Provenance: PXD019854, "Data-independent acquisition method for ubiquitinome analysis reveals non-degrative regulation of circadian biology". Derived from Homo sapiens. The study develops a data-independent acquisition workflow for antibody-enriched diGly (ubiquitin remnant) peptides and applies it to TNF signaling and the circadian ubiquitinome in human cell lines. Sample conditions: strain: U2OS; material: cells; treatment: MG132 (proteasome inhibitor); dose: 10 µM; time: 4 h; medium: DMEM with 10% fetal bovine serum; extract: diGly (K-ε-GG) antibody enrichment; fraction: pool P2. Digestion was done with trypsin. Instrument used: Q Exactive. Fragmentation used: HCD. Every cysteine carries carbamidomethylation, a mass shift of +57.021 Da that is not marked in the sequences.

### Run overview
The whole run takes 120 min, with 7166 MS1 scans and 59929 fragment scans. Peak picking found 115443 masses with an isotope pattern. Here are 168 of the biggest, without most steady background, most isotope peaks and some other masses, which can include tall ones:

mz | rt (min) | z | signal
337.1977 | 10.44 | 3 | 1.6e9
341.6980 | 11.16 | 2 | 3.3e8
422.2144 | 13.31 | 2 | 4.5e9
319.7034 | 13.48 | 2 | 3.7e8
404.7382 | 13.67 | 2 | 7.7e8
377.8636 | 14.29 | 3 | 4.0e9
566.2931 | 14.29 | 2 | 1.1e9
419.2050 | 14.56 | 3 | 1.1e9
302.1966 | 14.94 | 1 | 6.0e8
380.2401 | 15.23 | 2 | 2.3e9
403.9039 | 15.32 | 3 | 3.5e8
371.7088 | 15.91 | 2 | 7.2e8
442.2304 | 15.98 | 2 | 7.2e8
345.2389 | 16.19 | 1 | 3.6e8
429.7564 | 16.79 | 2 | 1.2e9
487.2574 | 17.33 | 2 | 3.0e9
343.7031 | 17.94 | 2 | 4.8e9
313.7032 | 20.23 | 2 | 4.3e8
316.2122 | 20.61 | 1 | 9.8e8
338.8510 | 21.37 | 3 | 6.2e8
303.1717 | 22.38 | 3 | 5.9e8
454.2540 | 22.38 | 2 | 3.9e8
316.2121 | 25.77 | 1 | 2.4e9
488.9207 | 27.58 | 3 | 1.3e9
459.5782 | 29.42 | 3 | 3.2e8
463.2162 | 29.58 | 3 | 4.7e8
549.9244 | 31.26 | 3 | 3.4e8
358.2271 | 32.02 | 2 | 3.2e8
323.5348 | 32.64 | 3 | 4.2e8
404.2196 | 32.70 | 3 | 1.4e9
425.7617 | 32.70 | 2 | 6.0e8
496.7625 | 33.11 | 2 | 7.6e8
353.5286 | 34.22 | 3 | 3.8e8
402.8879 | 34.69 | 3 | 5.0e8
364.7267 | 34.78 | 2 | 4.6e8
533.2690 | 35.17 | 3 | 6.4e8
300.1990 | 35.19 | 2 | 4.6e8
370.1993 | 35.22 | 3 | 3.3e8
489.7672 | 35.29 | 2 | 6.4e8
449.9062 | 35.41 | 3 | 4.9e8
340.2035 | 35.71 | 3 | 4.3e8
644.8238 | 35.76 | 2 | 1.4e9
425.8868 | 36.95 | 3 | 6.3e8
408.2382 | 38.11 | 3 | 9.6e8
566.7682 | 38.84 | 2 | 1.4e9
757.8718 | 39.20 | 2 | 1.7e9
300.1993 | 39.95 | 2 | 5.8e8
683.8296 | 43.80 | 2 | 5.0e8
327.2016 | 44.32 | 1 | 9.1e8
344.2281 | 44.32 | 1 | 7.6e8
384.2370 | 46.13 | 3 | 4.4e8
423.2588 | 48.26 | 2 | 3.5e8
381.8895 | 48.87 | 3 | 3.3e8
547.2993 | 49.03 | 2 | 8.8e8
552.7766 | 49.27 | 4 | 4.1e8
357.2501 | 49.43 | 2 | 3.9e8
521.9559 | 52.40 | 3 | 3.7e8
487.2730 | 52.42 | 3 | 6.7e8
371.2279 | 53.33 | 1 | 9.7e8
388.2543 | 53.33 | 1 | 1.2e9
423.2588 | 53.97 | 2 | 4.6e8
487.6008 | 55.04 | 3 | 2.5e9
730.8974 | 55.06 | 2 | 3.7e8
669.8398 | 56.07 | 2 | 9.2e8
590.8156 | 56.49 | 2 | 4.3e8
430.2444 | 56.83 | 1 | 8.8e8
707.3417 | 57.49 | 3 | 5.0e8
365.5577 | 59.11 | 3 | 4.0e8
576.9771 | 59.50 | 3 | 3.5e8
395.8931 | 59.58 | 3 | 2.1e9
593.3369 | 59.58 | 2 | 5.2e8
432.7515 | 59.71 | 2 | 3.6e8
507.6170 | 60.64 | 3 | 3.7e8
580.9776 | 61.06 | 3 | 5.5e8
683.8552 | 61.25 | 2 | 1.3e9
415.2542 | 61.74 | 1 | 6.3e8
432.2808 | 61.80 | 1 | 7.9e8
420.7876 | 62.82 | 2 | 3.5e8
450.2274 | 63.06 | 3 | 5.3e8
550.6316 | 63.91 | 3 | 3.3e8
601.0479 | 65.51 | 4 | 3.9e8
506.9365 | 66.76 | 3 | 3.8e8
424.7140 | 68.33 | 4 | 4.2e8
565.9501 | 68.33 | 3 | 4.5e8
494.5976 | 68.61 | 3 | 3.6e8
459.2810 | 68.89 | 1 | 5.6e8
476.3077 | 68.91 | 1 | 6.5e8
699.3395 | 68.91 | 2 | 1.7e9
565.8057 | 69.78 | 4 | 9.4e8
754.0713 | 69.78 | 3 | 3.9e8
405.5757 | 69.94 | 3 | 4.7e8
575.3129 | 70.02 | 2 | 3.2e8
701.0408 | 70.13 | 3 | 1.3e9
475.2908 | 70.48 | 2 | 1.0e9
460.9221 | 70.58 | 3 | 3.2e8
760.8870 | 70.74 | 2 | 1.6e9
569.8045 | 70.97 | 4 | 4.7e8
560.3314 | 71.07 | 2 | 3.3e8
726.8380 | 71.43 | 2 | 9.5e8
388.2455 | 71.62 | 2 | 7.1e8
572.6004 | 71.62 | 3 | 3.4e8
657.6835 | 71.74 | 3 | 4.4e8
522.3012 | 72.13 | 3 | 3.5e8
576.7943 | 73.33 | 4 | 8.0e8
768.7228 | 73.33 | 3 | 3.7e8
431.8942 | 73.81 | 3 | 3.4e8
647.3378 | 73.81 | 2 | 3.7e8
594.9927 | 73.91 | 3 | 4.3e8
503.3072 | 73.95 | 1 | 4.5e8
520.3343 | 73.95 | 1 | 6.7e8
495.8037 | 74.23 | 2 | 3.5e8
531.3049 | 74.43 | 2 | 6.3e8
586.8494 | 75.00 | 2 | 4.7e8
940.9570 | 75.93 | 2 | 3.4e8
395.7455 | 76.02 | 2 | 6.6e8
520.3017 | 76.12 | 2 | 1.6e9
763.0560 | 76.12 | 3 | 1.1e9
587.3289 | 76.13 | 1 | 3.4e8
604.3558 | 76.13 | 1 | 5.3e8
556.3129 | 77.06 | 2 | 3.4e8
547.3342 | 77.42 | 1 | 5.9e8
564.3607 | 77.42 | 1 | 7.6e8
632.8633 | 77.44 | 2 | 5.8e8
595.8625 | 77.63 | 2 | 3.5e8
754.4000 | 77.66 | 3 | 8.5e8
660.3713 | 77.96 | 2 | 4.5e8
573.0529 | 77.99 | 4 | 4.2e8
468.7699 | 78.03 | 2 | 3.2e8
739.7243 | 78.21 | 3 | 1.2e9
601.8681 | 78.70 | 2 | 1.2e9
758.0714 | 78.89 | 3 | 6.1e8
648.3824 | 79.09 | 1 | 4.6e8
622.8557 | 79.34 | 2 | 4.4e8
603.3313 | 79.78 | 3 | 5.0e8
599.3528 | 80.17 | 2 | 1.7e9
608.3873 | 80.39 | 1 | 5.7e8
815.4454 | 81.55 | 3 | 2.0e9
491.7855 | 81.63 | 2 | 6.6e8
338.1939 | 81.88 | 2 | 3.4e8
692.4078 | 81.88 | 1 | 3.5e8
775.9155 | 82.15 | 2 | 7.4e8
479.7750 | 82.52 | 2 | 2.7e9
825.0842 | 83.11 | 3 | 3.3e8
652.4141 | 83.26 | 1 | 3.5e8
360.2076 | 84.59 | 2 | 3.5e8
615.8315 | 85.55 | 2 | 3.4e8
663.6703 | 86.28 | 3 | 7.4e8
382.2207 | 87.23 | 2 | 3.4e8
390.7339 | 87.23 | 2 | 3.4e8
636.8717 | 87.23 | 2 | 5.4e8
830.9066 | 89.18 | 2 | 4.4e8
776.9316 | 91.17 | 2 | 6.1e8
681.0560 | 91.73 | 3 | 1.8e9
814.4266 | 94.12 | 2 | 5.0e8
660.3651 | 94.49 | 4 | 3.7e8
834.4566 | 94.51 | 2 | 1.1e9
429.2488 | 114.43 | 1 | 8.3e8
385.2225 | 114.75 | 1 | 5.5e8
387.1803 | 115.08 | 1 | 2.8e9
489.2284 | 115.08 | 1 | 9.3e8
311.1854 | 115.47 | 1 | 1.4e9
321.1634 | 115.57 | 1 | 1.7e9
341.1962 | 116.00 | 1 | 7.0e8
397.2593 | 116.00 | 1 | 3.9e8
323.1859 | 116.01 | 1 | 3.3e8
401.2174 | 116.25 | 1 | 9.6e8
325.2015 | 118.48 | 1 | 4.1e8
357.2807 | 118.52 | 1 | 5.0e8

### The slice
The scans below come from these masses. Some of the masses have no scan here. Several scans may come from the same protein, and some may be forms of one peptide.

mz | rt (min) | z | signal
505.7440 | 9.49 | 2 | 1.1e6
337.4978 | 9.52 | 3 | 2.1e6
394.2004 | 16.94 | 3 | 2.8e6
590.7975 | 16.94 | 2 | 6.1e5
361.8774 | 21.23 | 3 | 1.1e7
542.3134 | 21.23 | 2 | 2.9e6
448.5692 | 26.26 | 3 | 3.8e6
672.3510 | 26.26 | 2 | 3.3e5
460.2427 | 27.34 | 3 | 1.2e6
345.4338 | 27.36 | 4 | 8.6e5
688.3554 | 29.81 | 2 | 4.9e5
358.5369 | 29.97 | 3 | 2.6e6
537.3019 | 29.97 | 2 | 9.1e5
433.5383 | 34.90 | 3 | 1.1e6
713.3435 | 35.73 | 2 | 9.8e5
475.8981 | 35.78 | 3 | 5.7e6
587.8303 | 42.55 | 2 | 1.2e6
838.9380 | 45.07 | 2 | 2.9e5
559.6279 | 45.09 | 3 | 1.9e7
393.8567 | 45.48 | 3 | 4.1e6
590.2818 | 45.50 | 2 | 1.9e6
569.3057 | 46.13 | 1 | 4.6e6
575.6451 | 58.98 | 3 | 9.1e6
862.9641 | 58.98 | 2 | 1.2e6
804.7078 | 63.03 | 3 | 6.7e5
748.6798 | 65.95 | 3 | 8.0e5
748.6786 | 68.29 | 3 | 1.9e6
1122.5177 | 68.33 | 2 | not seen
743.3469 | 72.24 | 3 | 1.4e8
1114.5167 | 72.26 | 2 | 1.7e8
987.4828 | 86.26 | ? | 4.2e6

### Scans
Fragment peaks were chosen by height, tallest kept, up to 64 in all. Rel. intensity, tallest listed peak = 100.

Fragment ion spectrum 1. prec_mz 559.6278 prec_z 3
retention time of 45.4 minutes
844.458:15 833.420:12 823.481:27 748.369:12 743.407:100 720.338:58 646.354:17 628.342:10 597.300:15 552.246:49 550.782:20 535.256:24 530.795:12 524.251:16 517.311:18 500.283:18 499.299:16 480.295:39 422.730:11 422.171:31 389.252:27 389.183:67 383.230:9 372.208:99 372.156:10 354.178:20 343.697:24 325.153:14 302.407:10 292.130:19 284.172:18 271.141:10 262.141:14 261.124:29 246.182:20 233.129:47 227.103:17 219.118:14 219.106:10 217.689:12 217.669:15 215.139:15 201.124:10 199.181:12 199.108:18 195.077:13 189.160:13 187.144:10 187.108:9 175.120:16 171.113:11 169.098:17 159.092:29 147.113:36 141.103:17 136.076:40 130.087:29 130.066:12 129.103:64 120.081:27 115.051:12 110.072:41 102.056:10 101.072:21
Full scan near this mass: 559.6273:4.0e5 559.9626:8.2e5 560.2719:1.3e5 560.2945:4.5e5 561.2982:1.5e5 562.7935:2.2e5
Possible peptides:
1. PYQYPALTPEQK[GG]K	secure, 99%
Source protein: Fructose-bisphosphate aldolase A (ALDOA, P04075)
Explained peaks:
101.072  imm(Q)
102.056  imm(E)
129.103  y1-H2O
130.087  y1-NH3
136.076  imm(Y)
141.103  internal-PA-CO
147.113  y1
169.098  internal-PA
171.113  internal-TP-CO
187.144  internal-LT-CO
199.108  internal-TP
215.139  internal-LT
227.103  internal-PE
233.129  a2
261.124  b2
292.130  internal-YQ
372.156  b3-NH3
372.208  y5^2+
383.230  internal-PALT
389.183  b3
389.252  y2
422.730  y6^2+
499.299  y3-H2O
500.283  y3-NH3
517.311  y3
524.251  a4
552.246  b4
597.300  internal-PEQK[GG]
628.342  y4-H2O
646.354  y4
720.338  b6
743.407  y5
833.420  b7
844.458  y6

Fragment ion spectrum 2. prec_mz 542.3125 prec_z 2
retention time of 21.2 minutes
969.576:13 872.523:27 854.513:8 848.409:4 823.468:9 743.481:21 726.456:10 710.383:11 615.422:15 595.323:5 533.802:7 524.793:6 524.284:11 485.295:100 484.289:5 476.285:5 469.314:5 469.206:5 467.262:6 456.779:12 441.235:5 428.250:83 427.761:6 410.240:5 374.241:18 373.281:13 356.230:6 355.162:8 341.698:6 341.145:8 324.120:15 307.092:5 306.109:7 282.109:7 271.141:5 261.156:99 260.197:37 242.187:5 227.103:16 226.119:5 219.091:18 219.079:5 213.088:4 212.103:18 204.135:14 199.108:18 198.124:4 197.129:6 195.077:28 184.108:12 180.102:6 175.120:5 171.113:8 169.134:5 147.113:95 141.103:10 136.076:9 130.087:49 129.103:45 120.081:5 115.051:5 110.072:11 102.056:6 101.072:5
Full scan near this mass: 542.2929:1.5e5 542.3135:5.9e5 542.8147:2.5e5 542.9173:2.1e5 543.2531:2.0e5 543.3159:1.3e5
Possible peptides:
1. NPEQK[GG]IIK	secure, 99%
Source protein: Mitochondrial inner membrane protease subunit 2 (IMMP2L, Q96T52)
Explained peaks:
101.072  imm(Q)
102.056  imm(E)
129.103  y1-H2O
130.087  y1-NH3
147.113  y1
184.108  a2
195.077  b2-NH3
199.108  internal-PE-CO
212.103  b2
227.103  internal-PE
242.187  y2-H2O
260.197  y2
324.120  b3-NH3
341.145  b3
355.162  internal-PEQ
356.230  internal-K[GG]I
373.281  y3
427.761  y6-H2O^2+
428.250  y6-NH3^2+
469.206  b4
469.314  internal-K[GG]II
476.285  y7-H2O^2+
484.289  internal-QK[GG]I
485.295  y7^2+
533.802  prec-NH3^2+
615.422  y4
710.383  internal-PEQK[GG]I
726.456  y5-NH3
743.481  y5
823.468  internal-PEQK[GG]II
854.513  y6-H2O
872.523  y6
969.576  y7

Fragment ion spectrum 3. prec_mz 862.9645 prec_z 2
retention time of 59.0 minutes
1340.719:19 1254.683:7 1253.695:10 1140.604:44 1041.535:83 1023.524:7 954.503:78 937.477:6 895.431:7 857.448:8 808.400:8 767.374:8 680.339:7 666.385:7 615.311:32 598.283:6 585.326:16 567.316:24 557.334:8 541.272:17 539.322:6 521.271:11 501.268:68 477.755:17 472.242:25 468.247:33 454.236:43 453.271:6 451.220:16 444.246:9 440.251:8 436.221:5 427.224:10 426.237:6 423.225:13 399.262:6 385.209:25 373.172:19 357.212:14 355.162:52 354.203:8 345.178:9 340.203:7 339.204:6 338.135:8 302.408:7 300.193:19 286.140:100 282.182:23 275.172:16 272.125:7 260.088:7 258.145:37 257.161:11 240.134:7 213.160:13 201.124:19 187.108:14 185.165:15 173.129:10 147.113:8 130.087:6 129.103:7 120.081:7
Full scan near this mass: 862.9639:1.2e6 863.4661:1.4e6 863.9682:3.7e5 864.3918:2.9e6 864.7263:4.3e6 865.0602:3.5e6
Possible peptides:
1. GDIVSLVSPK[GG]NPEQK	secure, 99%
Source protein: Mitochondrial inner membrane protease subunit 2 (IMMP2L, Q96T52)
Explained peaks:
129.103  y1-H2O
130.087  y1-NH3
147.113  y1
173.129  internal-SL-CO
185.165  internal-IV-CO
187.108  internal-VS
201.124  internal-SL
213.160  internal-IV
257.161  y2-H2O
258.145  a3
275.172  y2
282.182  internal-IVS-H2O
286.140  b3
300.193  internal-IVS
355.162  internal-PEQ
357.212  a4
385.209  b4
399.262  internal-VSLV
444.246  a5
472.242  b5
477.755  y7^2+
501.268  y4
521.271  y8^2+
541.272  internal-SPK[GG]N
557.334  a6
567.316  b6-H2O
585.326  b6
598.283  y5-NH3
615.311  y5
666.385  b7-H2O
680.339  internal-PK[GG]NPE
808.400  internal-PK[GG]NPEQ
857.448  y6
937.477  y7-NH3
954.503  y7
1023.524  y8-H2O
1041.535  y8
1140.604  y9
1253.695  y10
1340.719  y11

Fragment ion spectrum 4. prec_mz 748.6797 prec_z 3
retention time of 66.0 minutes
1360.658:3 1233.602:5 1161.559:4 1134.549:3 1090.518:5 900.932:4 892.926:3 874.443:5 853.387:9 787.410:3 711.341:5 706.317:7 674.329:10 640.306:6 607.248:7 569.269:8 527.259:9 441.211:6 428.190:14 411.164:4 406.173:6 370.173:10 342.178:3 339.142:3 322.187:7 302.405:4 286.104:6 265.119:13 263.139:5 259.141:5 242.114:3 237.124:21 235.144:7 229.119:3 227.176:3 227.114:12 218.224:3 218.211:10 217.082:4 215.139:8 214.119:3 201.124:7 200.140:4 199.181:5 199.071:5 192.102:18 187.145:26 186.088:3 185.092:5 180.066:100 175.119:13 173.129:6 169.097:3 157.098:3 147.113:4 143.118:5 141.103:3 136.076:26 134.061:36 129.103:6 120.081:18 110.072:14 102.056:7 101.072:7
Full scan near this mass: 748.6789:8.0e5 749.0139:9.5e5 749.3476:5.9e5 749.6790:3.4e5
Possible peptides:
1. YTPSGQAGAAASESLFVSNH[Oxidation]AY	uncertain, 40%
Source protein: Fructose-bisphosphate aldolase A (ALDOA, P04075), if the peptide is right
Explained peaks:
101.072  imm(Q)
102.056  imm(E)
110.072  imm(H)
120.081  imm(F)
136.076  imm(Y)
214.119  internal-AAA
237.124  a2
242.114  internal-PSG
265.119  b2
339.142  internal-NH[Oxidation]A
370.173  internal-PSGQ
406.173  y3
441.211  internal-PSGQA
527.259  y9^2+
607.248  y5
706.317  y6
853.387  y7

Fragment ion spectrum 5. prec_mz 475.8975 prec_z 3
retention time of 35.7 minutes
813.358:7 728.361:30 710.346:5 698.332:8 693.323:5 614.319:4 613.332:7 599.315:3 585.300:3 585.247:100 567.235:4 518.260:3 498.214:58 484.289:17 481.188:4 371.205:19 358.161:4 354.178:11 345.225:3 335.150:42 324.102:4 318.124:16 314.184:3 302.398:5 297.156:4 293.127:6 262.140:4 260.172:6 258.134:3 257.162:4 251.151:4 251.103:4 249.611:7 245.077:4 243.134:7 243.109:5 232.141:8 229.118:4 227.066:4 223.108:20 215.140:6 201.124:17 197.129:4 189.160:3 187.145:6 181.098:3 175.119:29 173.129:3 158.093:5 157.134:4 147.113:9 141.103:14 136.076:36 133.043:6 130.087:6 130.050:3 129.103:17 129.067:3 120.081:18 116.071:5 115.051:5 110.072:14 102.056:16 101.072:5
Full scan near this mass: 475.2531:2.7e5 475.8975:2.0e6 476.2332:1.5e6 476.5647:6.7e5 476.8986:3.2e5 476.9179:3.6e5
Possible peptides:
1. K[GG]QLEDLSYCR	secure, 99%
Source protein: Nuclear pore complex protein Nup88 (NUP88, Q99567)
Explained peaks:
101.072  imm(Q)
102.056  imm(E)
133.043  imm(C(cam))
136.076  imm(Y)
158.093  y1-NH3
173.129  internal-LS-CO
175.119  y1
201.124  internal-LS
215.140  internal-LE-CO
223.108  internal-SY-CO
227.066  internal-ED-H2O
229.118  internal-DL
243.134  internal-LE
245.077  internal-ED
249.611  y3^2+
251.103  internal-SY
293.127  y4^2+
318.124  y2-NH3
324.102  internal-YC
335.150  y2
354.178  b2-NH3
358.161  internal-LED
371.205  b2
481.188  y3-NH3
484.289  b3
498.214  y3
567.235  y4-H2O
585.247  y4
613.332  b4
698.332  y5
710.346  b5-H2O
728.361  b5
813.358  y6

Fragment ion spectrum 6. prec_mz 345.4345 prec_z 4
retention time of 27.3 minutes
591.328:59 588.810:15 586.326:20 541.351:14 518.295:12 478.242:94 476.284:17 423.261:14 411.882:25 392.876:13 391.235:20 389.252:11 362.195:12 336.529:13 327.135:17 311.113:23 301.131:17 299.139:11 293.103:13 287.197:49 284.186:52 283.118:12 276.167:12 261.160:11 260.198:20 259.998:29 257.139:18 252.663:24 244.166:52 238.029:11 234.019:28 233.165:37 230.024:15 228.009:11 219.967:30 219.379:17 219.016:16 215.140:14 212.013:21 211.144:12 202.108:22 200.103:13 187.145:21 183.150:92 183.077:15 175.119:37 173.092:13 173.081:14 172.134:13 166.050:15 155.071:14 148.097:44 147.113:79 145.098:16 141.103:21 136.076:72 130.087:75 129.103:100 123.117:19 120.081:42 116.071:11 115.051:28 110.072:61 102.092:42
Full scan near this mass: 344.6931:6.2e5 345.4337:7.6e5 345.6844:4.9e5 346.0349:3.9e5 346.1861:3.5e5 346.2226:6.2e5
Possible peptides:
1. AQDK[GG]VHYYIK	secure, 99%
Source protein: G/T mismatch-specific thymine DNA glycosylase (TDG, Q13569)
Explained peaks:
110.072  imm(H)
129.103  y1-H2O
130.087  y1-NH3
136.076  imm(Y)
147.113  y1
183.077  b2-NH3
200.103  b2
260.198  y2
362.195  y5^2+
423.261  y3
586.326  y4

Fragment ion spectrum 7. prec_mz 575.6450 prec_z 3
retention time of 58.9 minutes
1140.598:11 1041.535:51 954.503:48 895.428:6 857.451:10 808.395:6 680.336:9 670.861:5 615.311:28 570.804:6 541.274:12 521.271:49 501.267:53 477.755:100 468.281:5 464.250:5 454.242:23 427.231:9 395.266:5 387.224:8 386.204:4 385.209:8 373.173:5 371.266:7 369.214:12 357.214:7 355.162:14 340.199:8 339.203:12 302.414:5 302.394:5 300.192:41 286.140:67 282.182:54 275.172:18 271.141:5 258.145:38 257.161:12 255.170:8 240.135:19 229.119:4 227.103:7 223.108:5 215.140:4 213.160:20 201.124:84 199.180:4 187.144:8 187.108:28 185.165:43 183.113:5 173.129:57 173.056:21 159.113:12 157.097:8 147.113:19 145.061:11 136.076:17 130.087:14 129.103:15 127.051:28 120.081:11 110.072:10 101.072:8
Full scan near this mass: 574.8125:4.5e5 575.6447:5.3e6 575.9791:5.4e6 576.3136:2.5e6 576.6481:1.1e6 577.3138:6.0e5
The same neutral mass as scan 3, in a different charge state and at about the same time. The peaks in common include that scan's y4, y5, y6, y7, y7^2+, y8, y8^2+ and y9.
Possible peptides:
1. GDIVSLVSPK[GG]NPEQK	secure, 99%
Source protein: Mitochondrial inner membrane protease subunit 2 (IMMP2L, Q96T52)
Explained peaks:
101.072  imm(Q)
129.103  y1-H2O
130.087  y1-NH3
145.061  a2
147.113  y1
159.113  internal-VS-CO
173.056  b2
173.129  internal-SL-CO
183.113  internal-SL-H2O
185.165  internal-IV-CO
187.108  internal-VS
201.124  internal-SL
213.160  internal-IV
227.103  internal-PE
229.119  internal-DI
257.161  y2-H2O
258.145  a3
275.172  y2
282.182  internal-IVS-H2O
286.140  b3
300.192  internal-IVS
340.199  internal-PK[GG]
355.162  internal-PEQ
357.214  a4
385.209  b4
386.204  y3-H2O
387.224  internal-SLVS
427.231  internal-SPK[GG]
454.242  internal-PK[GG]N
477.755  y7^2+
501.267  y4
521.271  y8^2+
541.274  internal-SPK[GG]N
570.804  y9^2+
615.311  y5
670.861  y11^2+
680.336  internal-PK[GG]NPE
808.395  internal-PK[GG]NPEQ
857.451  y6
954.503  y7
1041.535  y8
1140.598  y9

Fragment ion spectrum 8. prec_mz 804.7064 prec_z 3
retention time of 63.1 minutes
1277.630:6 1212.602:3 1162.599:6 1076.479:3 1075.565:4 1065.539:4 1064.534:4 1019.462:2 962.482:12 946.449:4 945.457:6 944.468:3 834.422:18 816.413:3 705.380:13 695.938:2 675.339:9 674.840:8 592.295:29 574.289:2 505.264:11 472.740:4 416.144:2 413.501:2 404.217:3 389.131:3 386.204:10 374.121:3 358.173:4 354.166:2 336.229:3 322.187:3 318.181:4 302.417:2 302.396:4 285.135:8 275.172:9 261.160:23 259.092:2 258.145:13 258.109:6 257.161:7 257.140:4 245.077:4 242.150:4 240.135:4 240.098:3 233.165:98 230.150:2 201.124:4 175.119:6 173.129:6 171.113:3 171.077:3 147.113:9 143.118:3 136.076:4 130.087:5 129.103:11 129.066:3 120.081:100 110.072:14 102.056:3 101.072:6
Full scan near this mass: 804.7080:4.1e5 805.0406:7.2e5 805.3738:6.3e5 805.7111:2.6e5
Possible peptides:
1. FLGSDEEDK[GG]DSLQELSTEQK	secure, 99%
Source protein: Nuclear pore complex protein Nup88 (NUP88, Q99567)
Explained peaks:
101.072  imm(Q)
102.056  imm(E)
120.081  imm(F)
129.103  y1-H2O
130.087  y1-NH3
143.118  internal-LG-CO
147.113  y1
171.113  internal-LG
173.129  internal-SL-CO
201.124  internal-SL
233.165  a2
240.098  internal-QE-H2O
242.150  internal-LQ
245.077  internal-DE
257.161  y2-H2O
258.109  internal-QE
258.145  y2-NH3
259.092  internal-EE
261.160  b2
275.172  y2
318.181  b3
358.173  internal-DK[GG]
374.121  internal-DEE
386.204  y3-H2O
389.131  internal-GSDE
404.217  y3
472.740  y8-H2O^2+
505.264  y4
574.289  y5-H2O
592.295  y5
705.380  y6
816.413  y7-H2O
834.422  y7
944.468  y8-H2O
945.457  y8-NH3
962.482  y8
1075.565  y9
1076.479  y18^2+
1162.599  y10
1277.630  y11

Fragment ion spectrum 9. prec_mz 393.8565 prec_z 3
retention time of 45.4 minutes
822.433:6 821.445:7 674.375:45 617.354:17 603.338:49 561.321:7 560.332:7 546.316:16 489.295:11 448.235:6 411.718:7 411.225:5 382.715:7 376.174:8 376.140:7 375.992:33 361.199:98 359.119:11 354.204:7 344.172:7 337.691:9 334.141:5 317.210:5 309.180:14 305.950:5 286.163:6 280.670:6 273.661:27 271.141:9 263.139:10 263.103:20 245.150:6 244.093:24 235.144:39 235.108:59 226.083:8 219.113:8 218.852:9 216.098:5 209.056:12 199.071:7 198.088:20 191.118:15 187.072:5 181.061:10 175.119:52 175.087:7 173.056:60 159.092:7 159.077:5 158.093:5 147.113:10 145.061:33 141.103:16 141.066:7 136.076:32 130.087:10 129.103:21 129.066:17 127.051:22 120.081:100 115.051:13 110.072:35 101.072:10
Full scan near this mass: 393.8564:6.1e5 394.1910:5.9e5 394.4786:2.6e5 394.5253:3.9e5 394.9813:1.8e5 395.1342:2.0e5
Possible peptides:
1. DGADFAK[GG]WR	secure, 99%
Source protein: Fructose-bisphosphate aldolase A (ALDOA, P04075) (or a close relative)
Explained peaks:
101.072  internal-GA-CO
120.081  imm(F)
129.066  internal-GA
145.061  a2
158.093  y1-NH3
159.077  internal-AD-CO
159.092  imm(W)
173.056  b2
175.119  y1
187.072  internal-AD
191.118  internal-FA-CO
216.098  a3
219.113  internal-FA
226.083  b3-H2O
235.108  internal-DF-CO
244.093  b3
263.103  internal-DF
334.141  internal-ADF
337.691  y4^2+
344.172  y2-NH3
359.119  b4
361.199  y2
411.225  y5^2+
603.338  y3
674.375  y4
821.445  y5

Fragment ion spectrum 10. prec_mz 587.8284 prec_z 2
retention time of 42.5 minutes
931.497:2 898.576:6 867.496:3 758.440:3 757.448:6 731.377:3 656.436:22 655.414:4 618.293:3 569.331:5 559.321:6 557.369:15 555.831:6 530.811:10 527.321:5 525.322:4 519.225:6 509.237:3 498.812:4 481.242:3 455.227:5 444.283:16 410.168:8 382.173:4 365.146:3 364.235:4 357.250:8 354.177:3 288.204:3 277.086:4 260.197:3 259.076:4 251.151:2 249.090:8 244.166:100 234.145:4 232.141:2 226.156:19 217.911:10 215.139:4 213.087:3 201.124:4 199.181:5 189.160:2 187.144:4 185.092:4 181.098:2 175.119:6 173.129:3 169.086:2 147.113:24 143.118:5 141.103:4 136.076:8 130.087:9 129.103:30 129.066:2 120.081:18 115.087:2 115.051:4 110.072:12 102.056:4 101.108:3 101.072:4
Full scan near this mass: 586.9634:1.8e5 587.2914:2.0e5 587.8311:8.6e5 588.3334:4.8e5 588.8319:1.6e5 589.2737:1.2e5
Possible peptides:
1. M[Oxidation]EK[GG]VLSLPK	secure, 99%
Source protein: Nuclear pore complex protein Nup88 (NUP88, Q99567)
Explained peaks:
101.108  imm(K)
102.056  imm(E)
129.103  y1-H2O
130.087  y1-NH3
147.113  y1
173.129  internal-LS-CO
201.124  internal-LS
213.087  b2-CH4SO
226.156  y2-H2O
244.166  y2
249.090  a2
259.076  b2-H2O
277.086  b2
357.250  y3
444.283  y4
455.227  b3-CH4SO
519.225  b3
555.831  prec-CH4SO^2+
557.369  y5
618.293  b4
656.436  y6
731.377  b5
867.496  b7-CH4SO
898.576  y7
931.497  b7

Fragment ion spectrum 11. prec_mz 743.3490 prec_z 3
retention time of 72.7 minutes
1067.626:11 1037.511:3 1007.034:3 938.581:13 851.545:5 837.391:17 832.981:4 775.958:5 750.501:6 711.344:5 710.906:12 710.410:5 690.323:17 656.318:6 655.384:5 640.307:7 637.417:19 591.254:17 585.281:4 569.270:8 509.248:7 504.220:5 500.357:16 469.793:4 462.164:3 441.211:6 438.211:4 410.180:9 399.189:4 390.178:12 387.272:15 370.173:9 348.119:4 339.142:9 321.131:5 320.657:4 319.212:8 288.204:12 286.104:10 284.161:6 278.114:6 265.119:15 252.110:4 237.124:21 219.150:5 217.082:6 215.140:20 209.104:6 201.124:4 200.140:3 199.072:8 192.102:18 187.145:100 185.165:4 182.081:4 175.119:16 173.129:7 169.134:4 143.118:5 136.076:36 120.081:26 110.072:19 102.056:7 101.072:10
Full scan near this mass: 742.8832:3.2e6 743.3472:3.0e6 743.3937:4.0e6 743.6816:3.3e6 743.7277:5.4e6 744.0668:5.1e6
Possible peptides:
1. YTPSGQAGAAASESLFVSNHAY	probable, 90%
Source protein: Fructose-bisphosphate aldolase A (ALDOA, P04075)
Explained peaks:
101.072  imm(Q)
102.056  imm(E)
110.072  imm(H)
120.081  imm(F)
136.076  imm(Y)
182.081  y1
237.124  a2
265.119  b2
321.131  internal-SNH-H2O
339.142  internal-SNH
370.173  internal-PSGQ
390.178  y3
410.180  internal-SNHA
438.211  internal-VSNH
441.211  internal-PSGQA
504.220  y4
591.254  y5
690.323  y6
837.391  y7
1037.511  y9

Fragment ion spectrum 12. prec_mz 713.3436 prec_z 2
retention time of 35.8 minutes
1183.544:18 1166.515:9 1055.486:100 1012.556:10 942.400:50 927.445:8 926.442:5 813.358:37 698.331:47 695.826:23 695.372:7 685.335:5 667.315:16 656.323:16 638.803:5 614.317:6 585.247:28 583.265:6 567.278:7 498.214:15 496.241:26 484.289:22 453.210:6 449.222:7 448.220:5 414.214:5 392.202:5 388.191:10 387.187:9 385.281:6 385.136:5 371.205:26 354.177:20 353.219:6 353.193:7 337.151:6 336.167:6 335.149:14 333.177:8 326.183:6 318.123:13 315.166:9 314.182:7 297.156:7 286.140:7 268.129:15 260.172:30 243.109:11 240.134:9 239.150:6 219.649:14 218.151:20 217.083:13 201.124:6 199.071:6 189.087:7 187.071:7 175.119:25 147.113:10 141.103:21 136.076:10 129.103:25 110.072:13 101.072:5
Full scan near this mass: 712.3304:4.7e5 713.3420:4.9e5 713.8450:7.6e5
The same neutral mass as scan 5, in a different charge state and at about the same time. The peaks in common include scan 5's b2, b3, y1, y2, y3, y4, y5 and y6.
Possible peptides:
1. K[GG]QLEDLSYCR	secure, 99%
Source protein: Nuclear pore complex protein Nup88 (NUP88, Q99567)
Explained peaks:
101.072  imm(Q)
136.076  imm(Y)
175.119  y1
201.124  internal-LS
318.123  y2-NH3
335.149  y2
353.193  b2-H2O
354.177  b2-NH3
371.205  b2
484.289  b3
498.214  y3
583.265  y9-H2O^2+
585.247  y4
698.331  y5
813.358  y6
942.400  y7
1055.486  y8
1166.515  y9-NH3
1183.544  y9

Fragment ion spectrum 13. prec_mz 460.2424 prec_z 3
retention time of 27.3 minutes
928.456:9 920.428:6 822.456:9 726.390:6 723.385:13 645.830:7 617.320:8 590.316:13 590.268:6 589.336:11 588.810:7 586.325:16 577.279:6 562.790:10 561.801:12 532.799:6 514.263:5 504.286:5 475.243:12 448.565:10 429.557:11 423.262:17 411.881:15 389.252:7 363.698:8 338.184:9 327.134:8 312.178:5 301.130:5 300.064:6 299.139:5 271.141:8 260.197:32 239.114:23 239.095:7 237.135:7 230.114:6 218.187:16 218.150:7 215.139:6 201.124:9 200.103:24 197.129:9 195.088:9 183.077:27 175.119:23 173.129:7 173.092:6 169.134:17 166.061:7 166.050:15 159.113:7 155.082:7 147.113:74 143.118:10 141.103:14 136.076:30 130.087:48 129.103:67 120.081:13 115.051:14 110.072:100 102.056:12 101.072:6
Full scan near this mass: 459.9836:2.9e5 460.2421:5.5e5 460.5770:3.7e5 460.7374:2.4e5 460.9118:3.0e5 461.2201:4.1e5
Same neutral mass as scan 6, in a different charge state and at about the same time. Recurring here: that scan's b2, y1, y2, y3 and y4.
Possible peptides:
1. AQDK[GG]VHYYIK	secure, 99%
Source protein: G/T mismatch-specific thymine DNA glycosylase (TDG, Q13569)
Explained peaks:
101.072  imm(Q)
110.072  imm(H)
129.103  y1-H2O
130.087  y1-NH3
136.076  imm(Y)
147.113  y1
183.077  b2-NH3
200.103  b2
237.135  internal-VH
260.197  y2
299.139  internal-YY-CO
301.130  internal-HY
327.134  internal-YY
423.262  y3
532.799  y7^2+
577.279  internal-HYYI
586.325  y4
590.316  y8^2+
645.830  y9-NH3^2+
723.385  y5
822.456  y6

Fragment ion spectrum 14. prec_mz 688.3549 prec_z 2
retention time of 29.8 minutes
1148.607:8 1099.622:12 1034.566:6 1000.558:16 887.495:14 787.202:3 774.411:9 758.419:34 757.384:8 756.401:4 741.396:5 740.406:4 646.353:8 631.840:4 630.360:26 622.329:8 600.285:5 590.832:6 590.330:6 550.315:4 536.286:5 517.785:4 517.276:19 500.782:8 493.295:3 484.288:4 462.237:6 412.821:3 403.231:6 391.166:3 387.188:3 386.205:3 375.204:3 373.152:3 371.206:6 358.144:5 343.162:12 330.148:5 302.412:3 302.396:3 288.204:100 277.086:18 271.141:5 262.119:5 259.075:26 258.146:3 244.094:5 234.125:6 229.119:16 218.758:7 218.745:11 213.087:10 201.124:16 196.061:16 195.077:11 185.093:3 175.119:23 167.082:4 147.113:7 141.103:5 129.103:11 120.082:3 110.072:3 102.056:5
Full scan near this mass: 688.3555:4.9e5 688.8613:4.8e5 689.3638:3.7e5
Possible peptides:
1. EM[Oxidation]VK[GG]QINDIR	secure, 99%
Source protein: Nuclear pore complex protein Nup88 (NUP88, Q99567)
Explained peaks:
102.056  a1
175.119  y1
201.124  internal-DI-CO
213.087  b2-CH4SO
229.119  internal-DI
259.075  b2-H2O
277.086  b2
288.204  y2
343.162  internal-IND
358.144  b3-H2O
371.206  internal-K[GG]Q
386.205  y3-NH3
403.231  y3
484.288  internal-K[GG]QI
500.782  y7^2+
517.276  y4
550.315  y8^2+
600.285  b4-H2O
630.360  y5
740.406  y6-H2O
741.396  y6-NH3
758.419  y6
1000.558  y7
1099.622  y8

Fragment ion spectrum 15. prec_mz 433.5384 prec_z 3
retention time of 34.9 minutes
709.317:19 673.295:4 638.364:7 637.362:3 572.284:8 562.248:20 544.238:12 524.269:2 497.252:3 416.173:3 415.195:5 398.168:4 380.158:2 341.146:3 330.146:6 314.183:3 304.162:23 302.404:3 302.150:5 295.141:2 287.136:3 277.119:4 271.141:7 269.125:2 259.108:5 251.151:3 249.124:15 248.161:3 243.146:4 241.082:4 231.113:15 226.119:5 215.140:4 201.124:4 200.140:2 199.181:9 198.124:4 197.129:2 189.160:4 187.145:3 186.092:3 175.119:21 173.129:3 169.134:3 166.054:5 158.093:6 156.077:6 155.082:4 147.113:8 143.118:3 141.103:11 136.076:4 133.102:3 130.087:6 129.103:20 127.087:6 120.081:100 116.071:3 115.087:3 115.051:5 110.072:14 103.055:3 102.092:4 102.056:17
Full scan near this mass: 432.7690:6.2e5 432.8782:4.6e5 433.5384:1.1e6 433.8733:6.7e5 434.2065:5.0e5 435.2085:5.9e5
Possible peptides:
1. EFAK[GG]FEEER	probable, 85%
Source protein: Integrin beta-3 (ITGB3, P05106)
Explained peaks:
102.056  a1
120.081  imm(F)
158.093  y1-NH3
175.119  y1
249.124  a2
259.108  b2-H2O
277.119  b2
287.136  y2-NH3
304.162  y2
314.183  internal-AK[GG]
330.146  b3-H2O
415.195  y3-H2O
544.238  y4-H2O
562.248  y4
572.284  b4-H2O
709.317  y5

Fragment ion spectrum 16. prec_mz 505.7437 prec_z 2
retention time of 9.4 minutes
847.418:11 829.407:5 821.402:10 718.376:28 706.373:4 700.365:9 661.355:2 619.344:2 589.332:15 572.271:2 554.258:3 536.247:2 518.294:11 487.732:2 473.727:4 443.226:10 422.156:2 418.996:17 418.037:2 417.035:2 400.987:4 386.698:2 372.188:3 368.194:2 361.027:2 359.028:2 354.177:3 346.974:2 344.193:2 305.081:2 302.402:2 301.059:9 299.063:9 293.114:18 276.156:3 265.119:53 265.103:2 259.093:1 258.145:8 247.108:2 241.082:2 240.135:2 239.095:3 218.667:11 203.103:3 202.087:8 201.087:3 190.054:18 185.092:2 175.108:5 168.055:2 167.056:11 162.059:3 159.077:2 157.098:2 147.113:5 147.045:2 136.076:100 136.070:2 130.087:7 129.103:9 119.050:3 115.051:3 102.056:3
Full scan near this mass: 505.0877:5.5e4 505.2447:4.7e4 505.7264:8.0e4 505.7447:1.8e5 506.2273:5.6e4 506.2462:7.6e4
Possible peptides:
1. YEEAK[GG]EK	secure, 98%
Source protein: Nuclear pore complex protein Nup88 (NUP88, Q99567)
Explained peaks:
102.056  imm(E)
129.103  y1-H2O
130.087  y1-NH3
136.076  imm(Y)
147.113  y1
201.087  internal-EA
241.082  internal-EE-H2O
258.145  y2-H2O
259.093  internal-EE
265.119  a2
276.156  y2
293.114  b2
344.193  internal-K[GG]E-CO
354.177  internal-K[GG]E-H2O
372.188  internal-K[GG]E
422.156  b3
443.226  internal-EAK[GG]
518.294  y3
572.271  internal-EEAK[GG]
589.332  y4
700.365  y5-H2O
718.376  y5
829.407  y6-H2O
847.418  y6

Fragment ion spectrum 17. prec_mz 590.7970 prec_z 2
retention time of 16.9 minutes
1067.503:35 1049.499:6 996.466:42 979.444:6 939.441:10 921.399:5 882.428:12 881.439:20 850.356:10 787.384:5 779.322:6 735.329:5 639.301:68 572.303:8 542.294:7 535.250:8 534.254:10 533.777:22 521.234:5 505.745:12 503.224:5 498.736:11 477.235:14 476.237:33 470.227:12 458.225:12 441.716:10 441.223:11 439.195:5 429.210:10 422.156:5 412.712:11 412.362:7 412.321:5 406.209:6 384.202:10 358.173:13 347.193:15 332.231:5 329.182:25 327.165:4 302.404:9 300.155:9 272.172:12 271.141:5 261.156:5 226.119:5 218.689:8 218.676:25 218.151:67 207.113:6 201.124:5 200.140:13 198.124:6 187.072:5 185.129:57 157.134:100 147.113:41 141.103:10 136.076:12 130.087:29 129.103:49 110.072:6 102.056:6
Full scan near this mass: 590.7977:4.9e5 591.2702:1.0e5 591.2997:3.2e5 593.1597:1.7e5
Possible peptides:
1. LADK[GG]YEEAK	secure, 99%
Source protein: Nuclear pore complex protein Nup88 (NUP88, Q99567)
Explained peaks:
102.056  imm(E)
129.103  y1-H2O
130.087  y1-NH3
136.076  imm(Y)
147.113  y1
157.134  a2
185.129  b2
187.072  internal-AD
200.140  y2-H2O
201.124  y2-NH3
218.151  y2
300.155  b3
329.182  y3-H2O
347.193  y3
358.173  internal-DK[GG]
406.209  internal-K[GG]Y
422.156  internal-YEE
429.210  internal-ADK[GG]
441.223  y6^2+
458.225  y4-H2O
476.237  y4
498.736  y7^2+
521.234  internal-DK[GG]Y
534.254  y8^2+
535.250  internal-K[GG]YE
542.294  b4
639.301  y5
881.439  y6
979.444  y7-NH3
996.466  y7
1049.499  y8-H2O
1067.503  y8

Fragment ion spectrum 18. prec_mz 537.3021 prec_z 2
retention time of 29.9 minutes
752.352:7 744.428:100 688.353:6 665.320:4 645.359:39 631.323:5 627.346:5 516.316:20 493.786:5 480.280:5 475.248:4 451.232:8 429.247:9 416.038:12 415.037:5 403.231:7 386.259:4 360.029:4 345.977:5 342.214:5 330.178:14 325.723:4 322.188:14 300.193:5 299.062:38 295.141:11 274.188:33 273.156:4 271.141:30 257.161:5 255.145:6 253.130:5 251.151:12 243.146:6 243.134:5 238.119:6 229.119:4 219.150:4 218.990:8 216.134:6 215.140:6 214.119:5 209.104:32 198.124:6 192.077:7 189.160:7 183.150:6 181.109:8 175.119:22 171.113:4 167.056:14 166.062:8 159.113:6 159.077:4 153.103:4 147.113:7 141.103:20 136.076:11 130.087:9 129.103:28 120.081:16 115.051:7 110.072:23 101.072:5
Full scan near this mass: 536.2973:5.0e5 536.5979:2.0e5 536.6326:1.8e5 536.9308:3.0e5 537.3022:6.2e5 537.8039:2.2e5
Possible peptides:
1. SK[GG]VELEVR	secure, 99%
Source protein: Integrin beta-3 (ITGB3, P05106)
Explained peaks:
175.119  y1
257.161  y2-NH3
274.188  y2
330.178  b2
403.231  y3
429.247  b3
493.786  y7^2+
516.316  y4
627.346  y5-H2O
645.359  y5
744.428  y6

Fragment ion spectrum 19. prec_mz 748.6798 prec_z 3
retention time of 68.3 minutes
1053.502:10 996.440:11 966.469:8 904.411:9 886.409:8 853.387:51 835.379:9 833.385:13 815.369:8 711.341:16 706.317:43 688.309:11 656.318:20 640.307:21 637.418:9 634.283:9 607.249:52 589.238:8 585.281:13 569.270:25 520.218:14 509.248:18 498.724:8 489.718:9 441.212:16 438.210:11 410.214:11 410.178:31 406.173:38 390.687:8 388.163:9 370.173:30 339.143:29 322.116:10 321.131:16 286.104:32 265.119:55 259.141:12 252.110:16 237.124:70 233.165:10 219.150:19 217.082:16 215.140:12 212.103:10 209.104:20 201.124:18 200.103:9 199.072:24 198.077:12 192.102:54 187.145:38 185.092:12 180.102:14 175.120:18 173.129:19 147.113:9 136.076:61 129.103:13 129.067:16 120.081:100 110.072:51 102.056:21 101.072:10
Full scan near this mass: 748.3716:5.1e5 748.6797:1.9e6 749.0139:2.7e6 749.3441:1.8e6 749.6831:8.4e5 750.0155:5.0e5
Relative to scan 11, the neutral mass is about 15.99 Da heavier. Shared peaks include that scan's b2. Shifted by that mass: scan 11's y3 to 406.173, y4 to 520.218, y5 to 607.249, y6 to 706.317, y7 to 853.387.
Possible peptides:
1. YTPSGQAGAAASESLFVSNH[Oxidation]AY	favoured, 65%
Source protein: Fructose-bisphosphate aldolase A (ALDOA, P04075), if the peptide is right
Explained peaks:
101.072  imm(Q)
102.056  imm(E)
110.072  imm(H)
120.081  imm(F)
129.067  internal-AG
136.076  imm(Y)
173.129  internal-SL-CO
185.092  internal-PS
199.072  internal-SE-H2O
200.103  internal-QA
201.124  internal-SL
217.082  internal-SE
237.124  a2
265.119  b2
339.143  internal-NH[Oxidation]A
370.173  internal-PSGQ
388.163  y3-H2O
406.173  y3
441.212  internal-PSGQA
520.218  y4
589.238  y5-H2O
607.249  y5
634.283  b6
688.309  y6-H2O
706.317  y6
815.369  b9-H2O
833.385  b9
835.379  y7-H2O
853.387  y7
886.409  b10-H2O
904.411  b10
966.469  y8
1053.502  y9

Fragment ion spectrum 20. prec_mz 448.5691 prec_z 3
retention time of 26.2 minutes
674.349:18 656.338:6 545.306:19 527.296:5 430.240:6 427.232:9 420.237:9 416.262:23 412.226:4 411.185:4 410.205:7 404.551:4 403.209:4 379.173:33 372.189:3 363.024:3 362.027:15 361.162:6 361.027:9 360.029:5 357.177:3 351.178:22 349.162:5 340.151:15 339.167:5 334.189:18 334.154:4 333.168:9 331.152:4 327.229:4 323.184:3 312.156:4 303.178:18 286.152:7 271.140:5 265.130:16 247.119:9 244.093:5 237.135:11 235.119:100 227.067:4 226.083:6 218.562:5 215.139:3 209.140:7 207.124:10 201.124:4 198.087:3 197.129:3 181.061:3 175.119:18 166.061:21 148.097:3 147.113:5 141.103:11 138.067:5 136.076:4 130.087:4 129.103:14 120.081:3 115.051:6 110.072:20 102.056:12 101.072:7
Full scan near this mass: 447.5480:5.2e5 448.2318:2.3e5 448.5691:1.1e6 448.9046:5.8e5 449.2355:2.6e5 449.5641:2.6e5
Possible peptides:
1. QDLAK[GG]EEIQR	secure, 99%
Source protein: Nuclear pore complex protein Nup88 (NUP88, Q99567)
Explained peaks:
101.072  a1
102.056  imm(E)
175.119  y1
226.083  b2-H2O
227.067  b2-NH3
244.093  b2
286.152  y2-NH3
303.178  y2
339.167  b3-H2O
340.151  b3-NH3
357.177  b3
410.205  b4-H2O
411.185  b4-NH3
416.262  y3
527.296  y4-H2O
545.306  y4
656.338  y5-H2O
674.349  y5

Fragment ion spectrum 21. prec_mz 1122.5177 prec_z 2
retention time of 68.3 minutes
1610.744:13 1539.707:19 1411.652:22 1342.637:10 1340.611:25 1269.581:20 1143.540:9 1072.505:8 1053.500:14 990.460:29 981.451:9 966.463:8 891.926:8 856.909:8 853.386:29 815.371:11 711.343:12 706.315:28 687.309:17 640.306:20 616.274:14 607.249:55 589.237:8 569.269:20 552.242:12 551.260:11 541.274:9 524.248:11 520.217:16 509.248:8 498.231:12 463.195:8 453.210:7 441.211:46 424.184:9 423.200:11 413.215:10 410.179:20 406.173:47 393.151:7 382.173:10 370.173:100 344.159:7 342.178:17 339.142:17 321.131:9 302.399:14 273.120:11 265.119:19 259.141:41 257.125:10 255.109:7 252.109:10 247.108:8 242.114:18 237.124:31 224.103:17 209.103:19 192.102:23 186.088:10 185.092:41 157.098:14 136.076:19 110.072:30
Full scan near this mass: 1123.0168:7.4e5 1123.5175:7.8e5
Compared with scan 11, this peptide measures about 16.00 Da heavier. Recurring here: that scan's b2. Shifted by that mass: scan 11's y3 to 406.173, y4 to 520.217, y5 to 607.249, y6 to 706.315, y7 to 853.386.
Possible peptides:
1. YTPSGQAGAAASESLFVSNH[Oxidation]AY	favoured, 70%
Source protein: Fructose-bisphosphate aldolase A (ALDOA, P04075), if the peptide is right
Explained peaks:
110.072  imm(H)
136.076  imm(Y)
157.098  internal-PS-CO
185.092  internal-PS
186.088  internal-GQ
224.103  internal-PSG-H2O
237.124  a2
242.114  internal-PSG
247.108  b2-H2O
255.109  internal-SGQ-H2O
257.125  internal-GQA
265.119  b2
273.120  internal-SGQ
339.142  internal-NH[Oxidation]A
344.159  b3-H2O
370.173  internal-PSGQ
406.173  y3
441.211  internal-PSGQA
498.231  internal-PSGQAG
520.217  y4
589.237  y5-H2O
607.249  y5
616.274  b6-H2O
687.309  b7-H2O
706.315  y6
815.371  b9-H2O
853.386  y7
966.463  y8
981.451  y20-H2O^2+
990.460  y20^2+
1053.500  y9
1269.581  y11
1340.611  y12
1411.652  y13
1539.707  y15
1610.744  y16

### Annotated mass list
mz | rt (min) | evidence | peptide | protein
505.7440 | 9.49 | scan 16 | YEEAK[GG]EK | NUP88
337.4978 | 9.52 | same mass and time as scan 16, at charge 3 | YEEAK[GG]EK | NUP88
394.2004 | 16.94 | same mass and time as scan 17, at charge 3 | LADK[GG]YEEAK | NUP88
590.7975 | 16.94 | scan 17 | LADK[GG]YEEAK | NUP88
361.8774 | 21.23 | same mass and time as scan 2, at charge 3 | NPEQK[GG]IIK | IMMP2L
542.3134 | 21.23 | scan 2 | NPEQK[GG]IIK | IMMP2L
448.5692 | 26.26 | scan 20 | QDLAK[GG]EEIQR | NUP88
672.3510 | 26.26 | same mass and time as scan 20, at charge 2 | QDLAK[GG]EEIQR | NUP88
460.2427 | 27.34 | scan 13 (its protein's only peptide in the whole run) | AQDK[GG]VHYYIK | TDG (rests on one peptide)
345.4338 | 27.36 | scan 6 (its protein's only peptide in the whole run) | AQDK[GG]VHYYIK | TDG (rests on one peptide)
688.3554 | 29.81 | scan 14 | EM[Oxidation]VK[GG]QINDIR | NUP88
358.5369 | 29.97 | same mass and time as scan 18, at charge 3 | SK[GG]VELEVR | ITGB3
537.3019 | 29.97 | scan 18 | SK[GG]VELEVR | ITGB3
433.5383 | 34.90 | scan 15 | EFAK[GG]FEEER | ITGB3
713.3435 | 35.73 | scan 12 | K[GG]QLEDLSYCR | NUP88
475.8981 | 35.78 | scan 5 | K[GG]QLEDLSYCR | NUP88
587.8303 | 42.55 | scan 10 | M[Oxidation]EK[GG]VLSLPK | NUP88
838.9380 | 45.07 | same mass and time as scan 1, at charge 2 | PYQYPALTPEQK[GG]K | ALDOA
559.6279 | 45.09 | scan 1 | PYQYPALTPEQK[GG]K | ALDOA
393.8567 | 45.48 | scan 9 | DGADFAK[GG]WR | ALDOA (or a close relative)
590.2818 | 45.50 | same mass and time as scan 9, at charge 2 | DGADFAK[GG]WR | ALDOA (or a close relative)
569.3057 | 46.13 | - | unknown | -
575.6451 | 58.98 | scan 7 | GDIVSLVSPK[GG]NPEQK | IMMP2L
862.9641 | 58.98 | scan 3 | GDIVSLVSPK[GG]NPEQK | IMMP2L
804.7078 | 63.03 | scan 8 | FLGSDEEDK[GG]DSLQELSTEQK | NUP88
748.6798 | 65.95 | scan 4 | YTPSGQAGAAASESLFVSNH[Oxidation]AY (only a guess) | ALDOA, if the peptide is right
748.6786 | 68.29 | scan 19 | YTPSGQAGAAASESLFVSNH[Oxidation]AY (uncertain) | ALDOA, if the peptide is right
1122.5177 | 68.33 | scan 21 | YTPSGQAGAAASESLFVSNH[Oxidation]AY (uncertain) | ALDOA, if the peptide is right
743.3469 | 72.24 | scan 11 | YTPSGQAGAAASESLFVSNHAY | ALDOA
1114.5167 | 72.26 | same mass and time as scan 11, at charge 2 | YTPSGQAGAAASESLFVSNHAY | ALDOA
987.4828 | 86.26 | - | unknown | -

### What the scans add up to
- Scans 1, 9 and 11: 3 peptides of Fructose-bisphosphate aldolase A (ALDOA, P04075). These scans cover residues 2-14, 141-149 and 343-364 of its 364 residues. 1 of the peptides could also come from a close relative. Scans 4, 19 and 21 may belong here too.
- Scans 2, 3 and 7: 2 peptides of Mitochondrial inner membrane protease subunit 2 (IMMP2L, Q96T52). These scans cover residues 74-91 of its 175 residues.
- Scans 5, 8, 10, 12, 14, 16, 17 and 20: 7 peptides of Nuclear pore complex protein Nup88 (NUP88, Q99567). These scans cover residues 427-446, 580-589, 600-609, 622-632, 693-701 and 727-736 of its 741 residues.
- Scans 15 and 18: 2 peptides of Integrin beta-3 (ITGB3, P05106). These scans cover residues 379-386 and 752-760 of its 788 residues.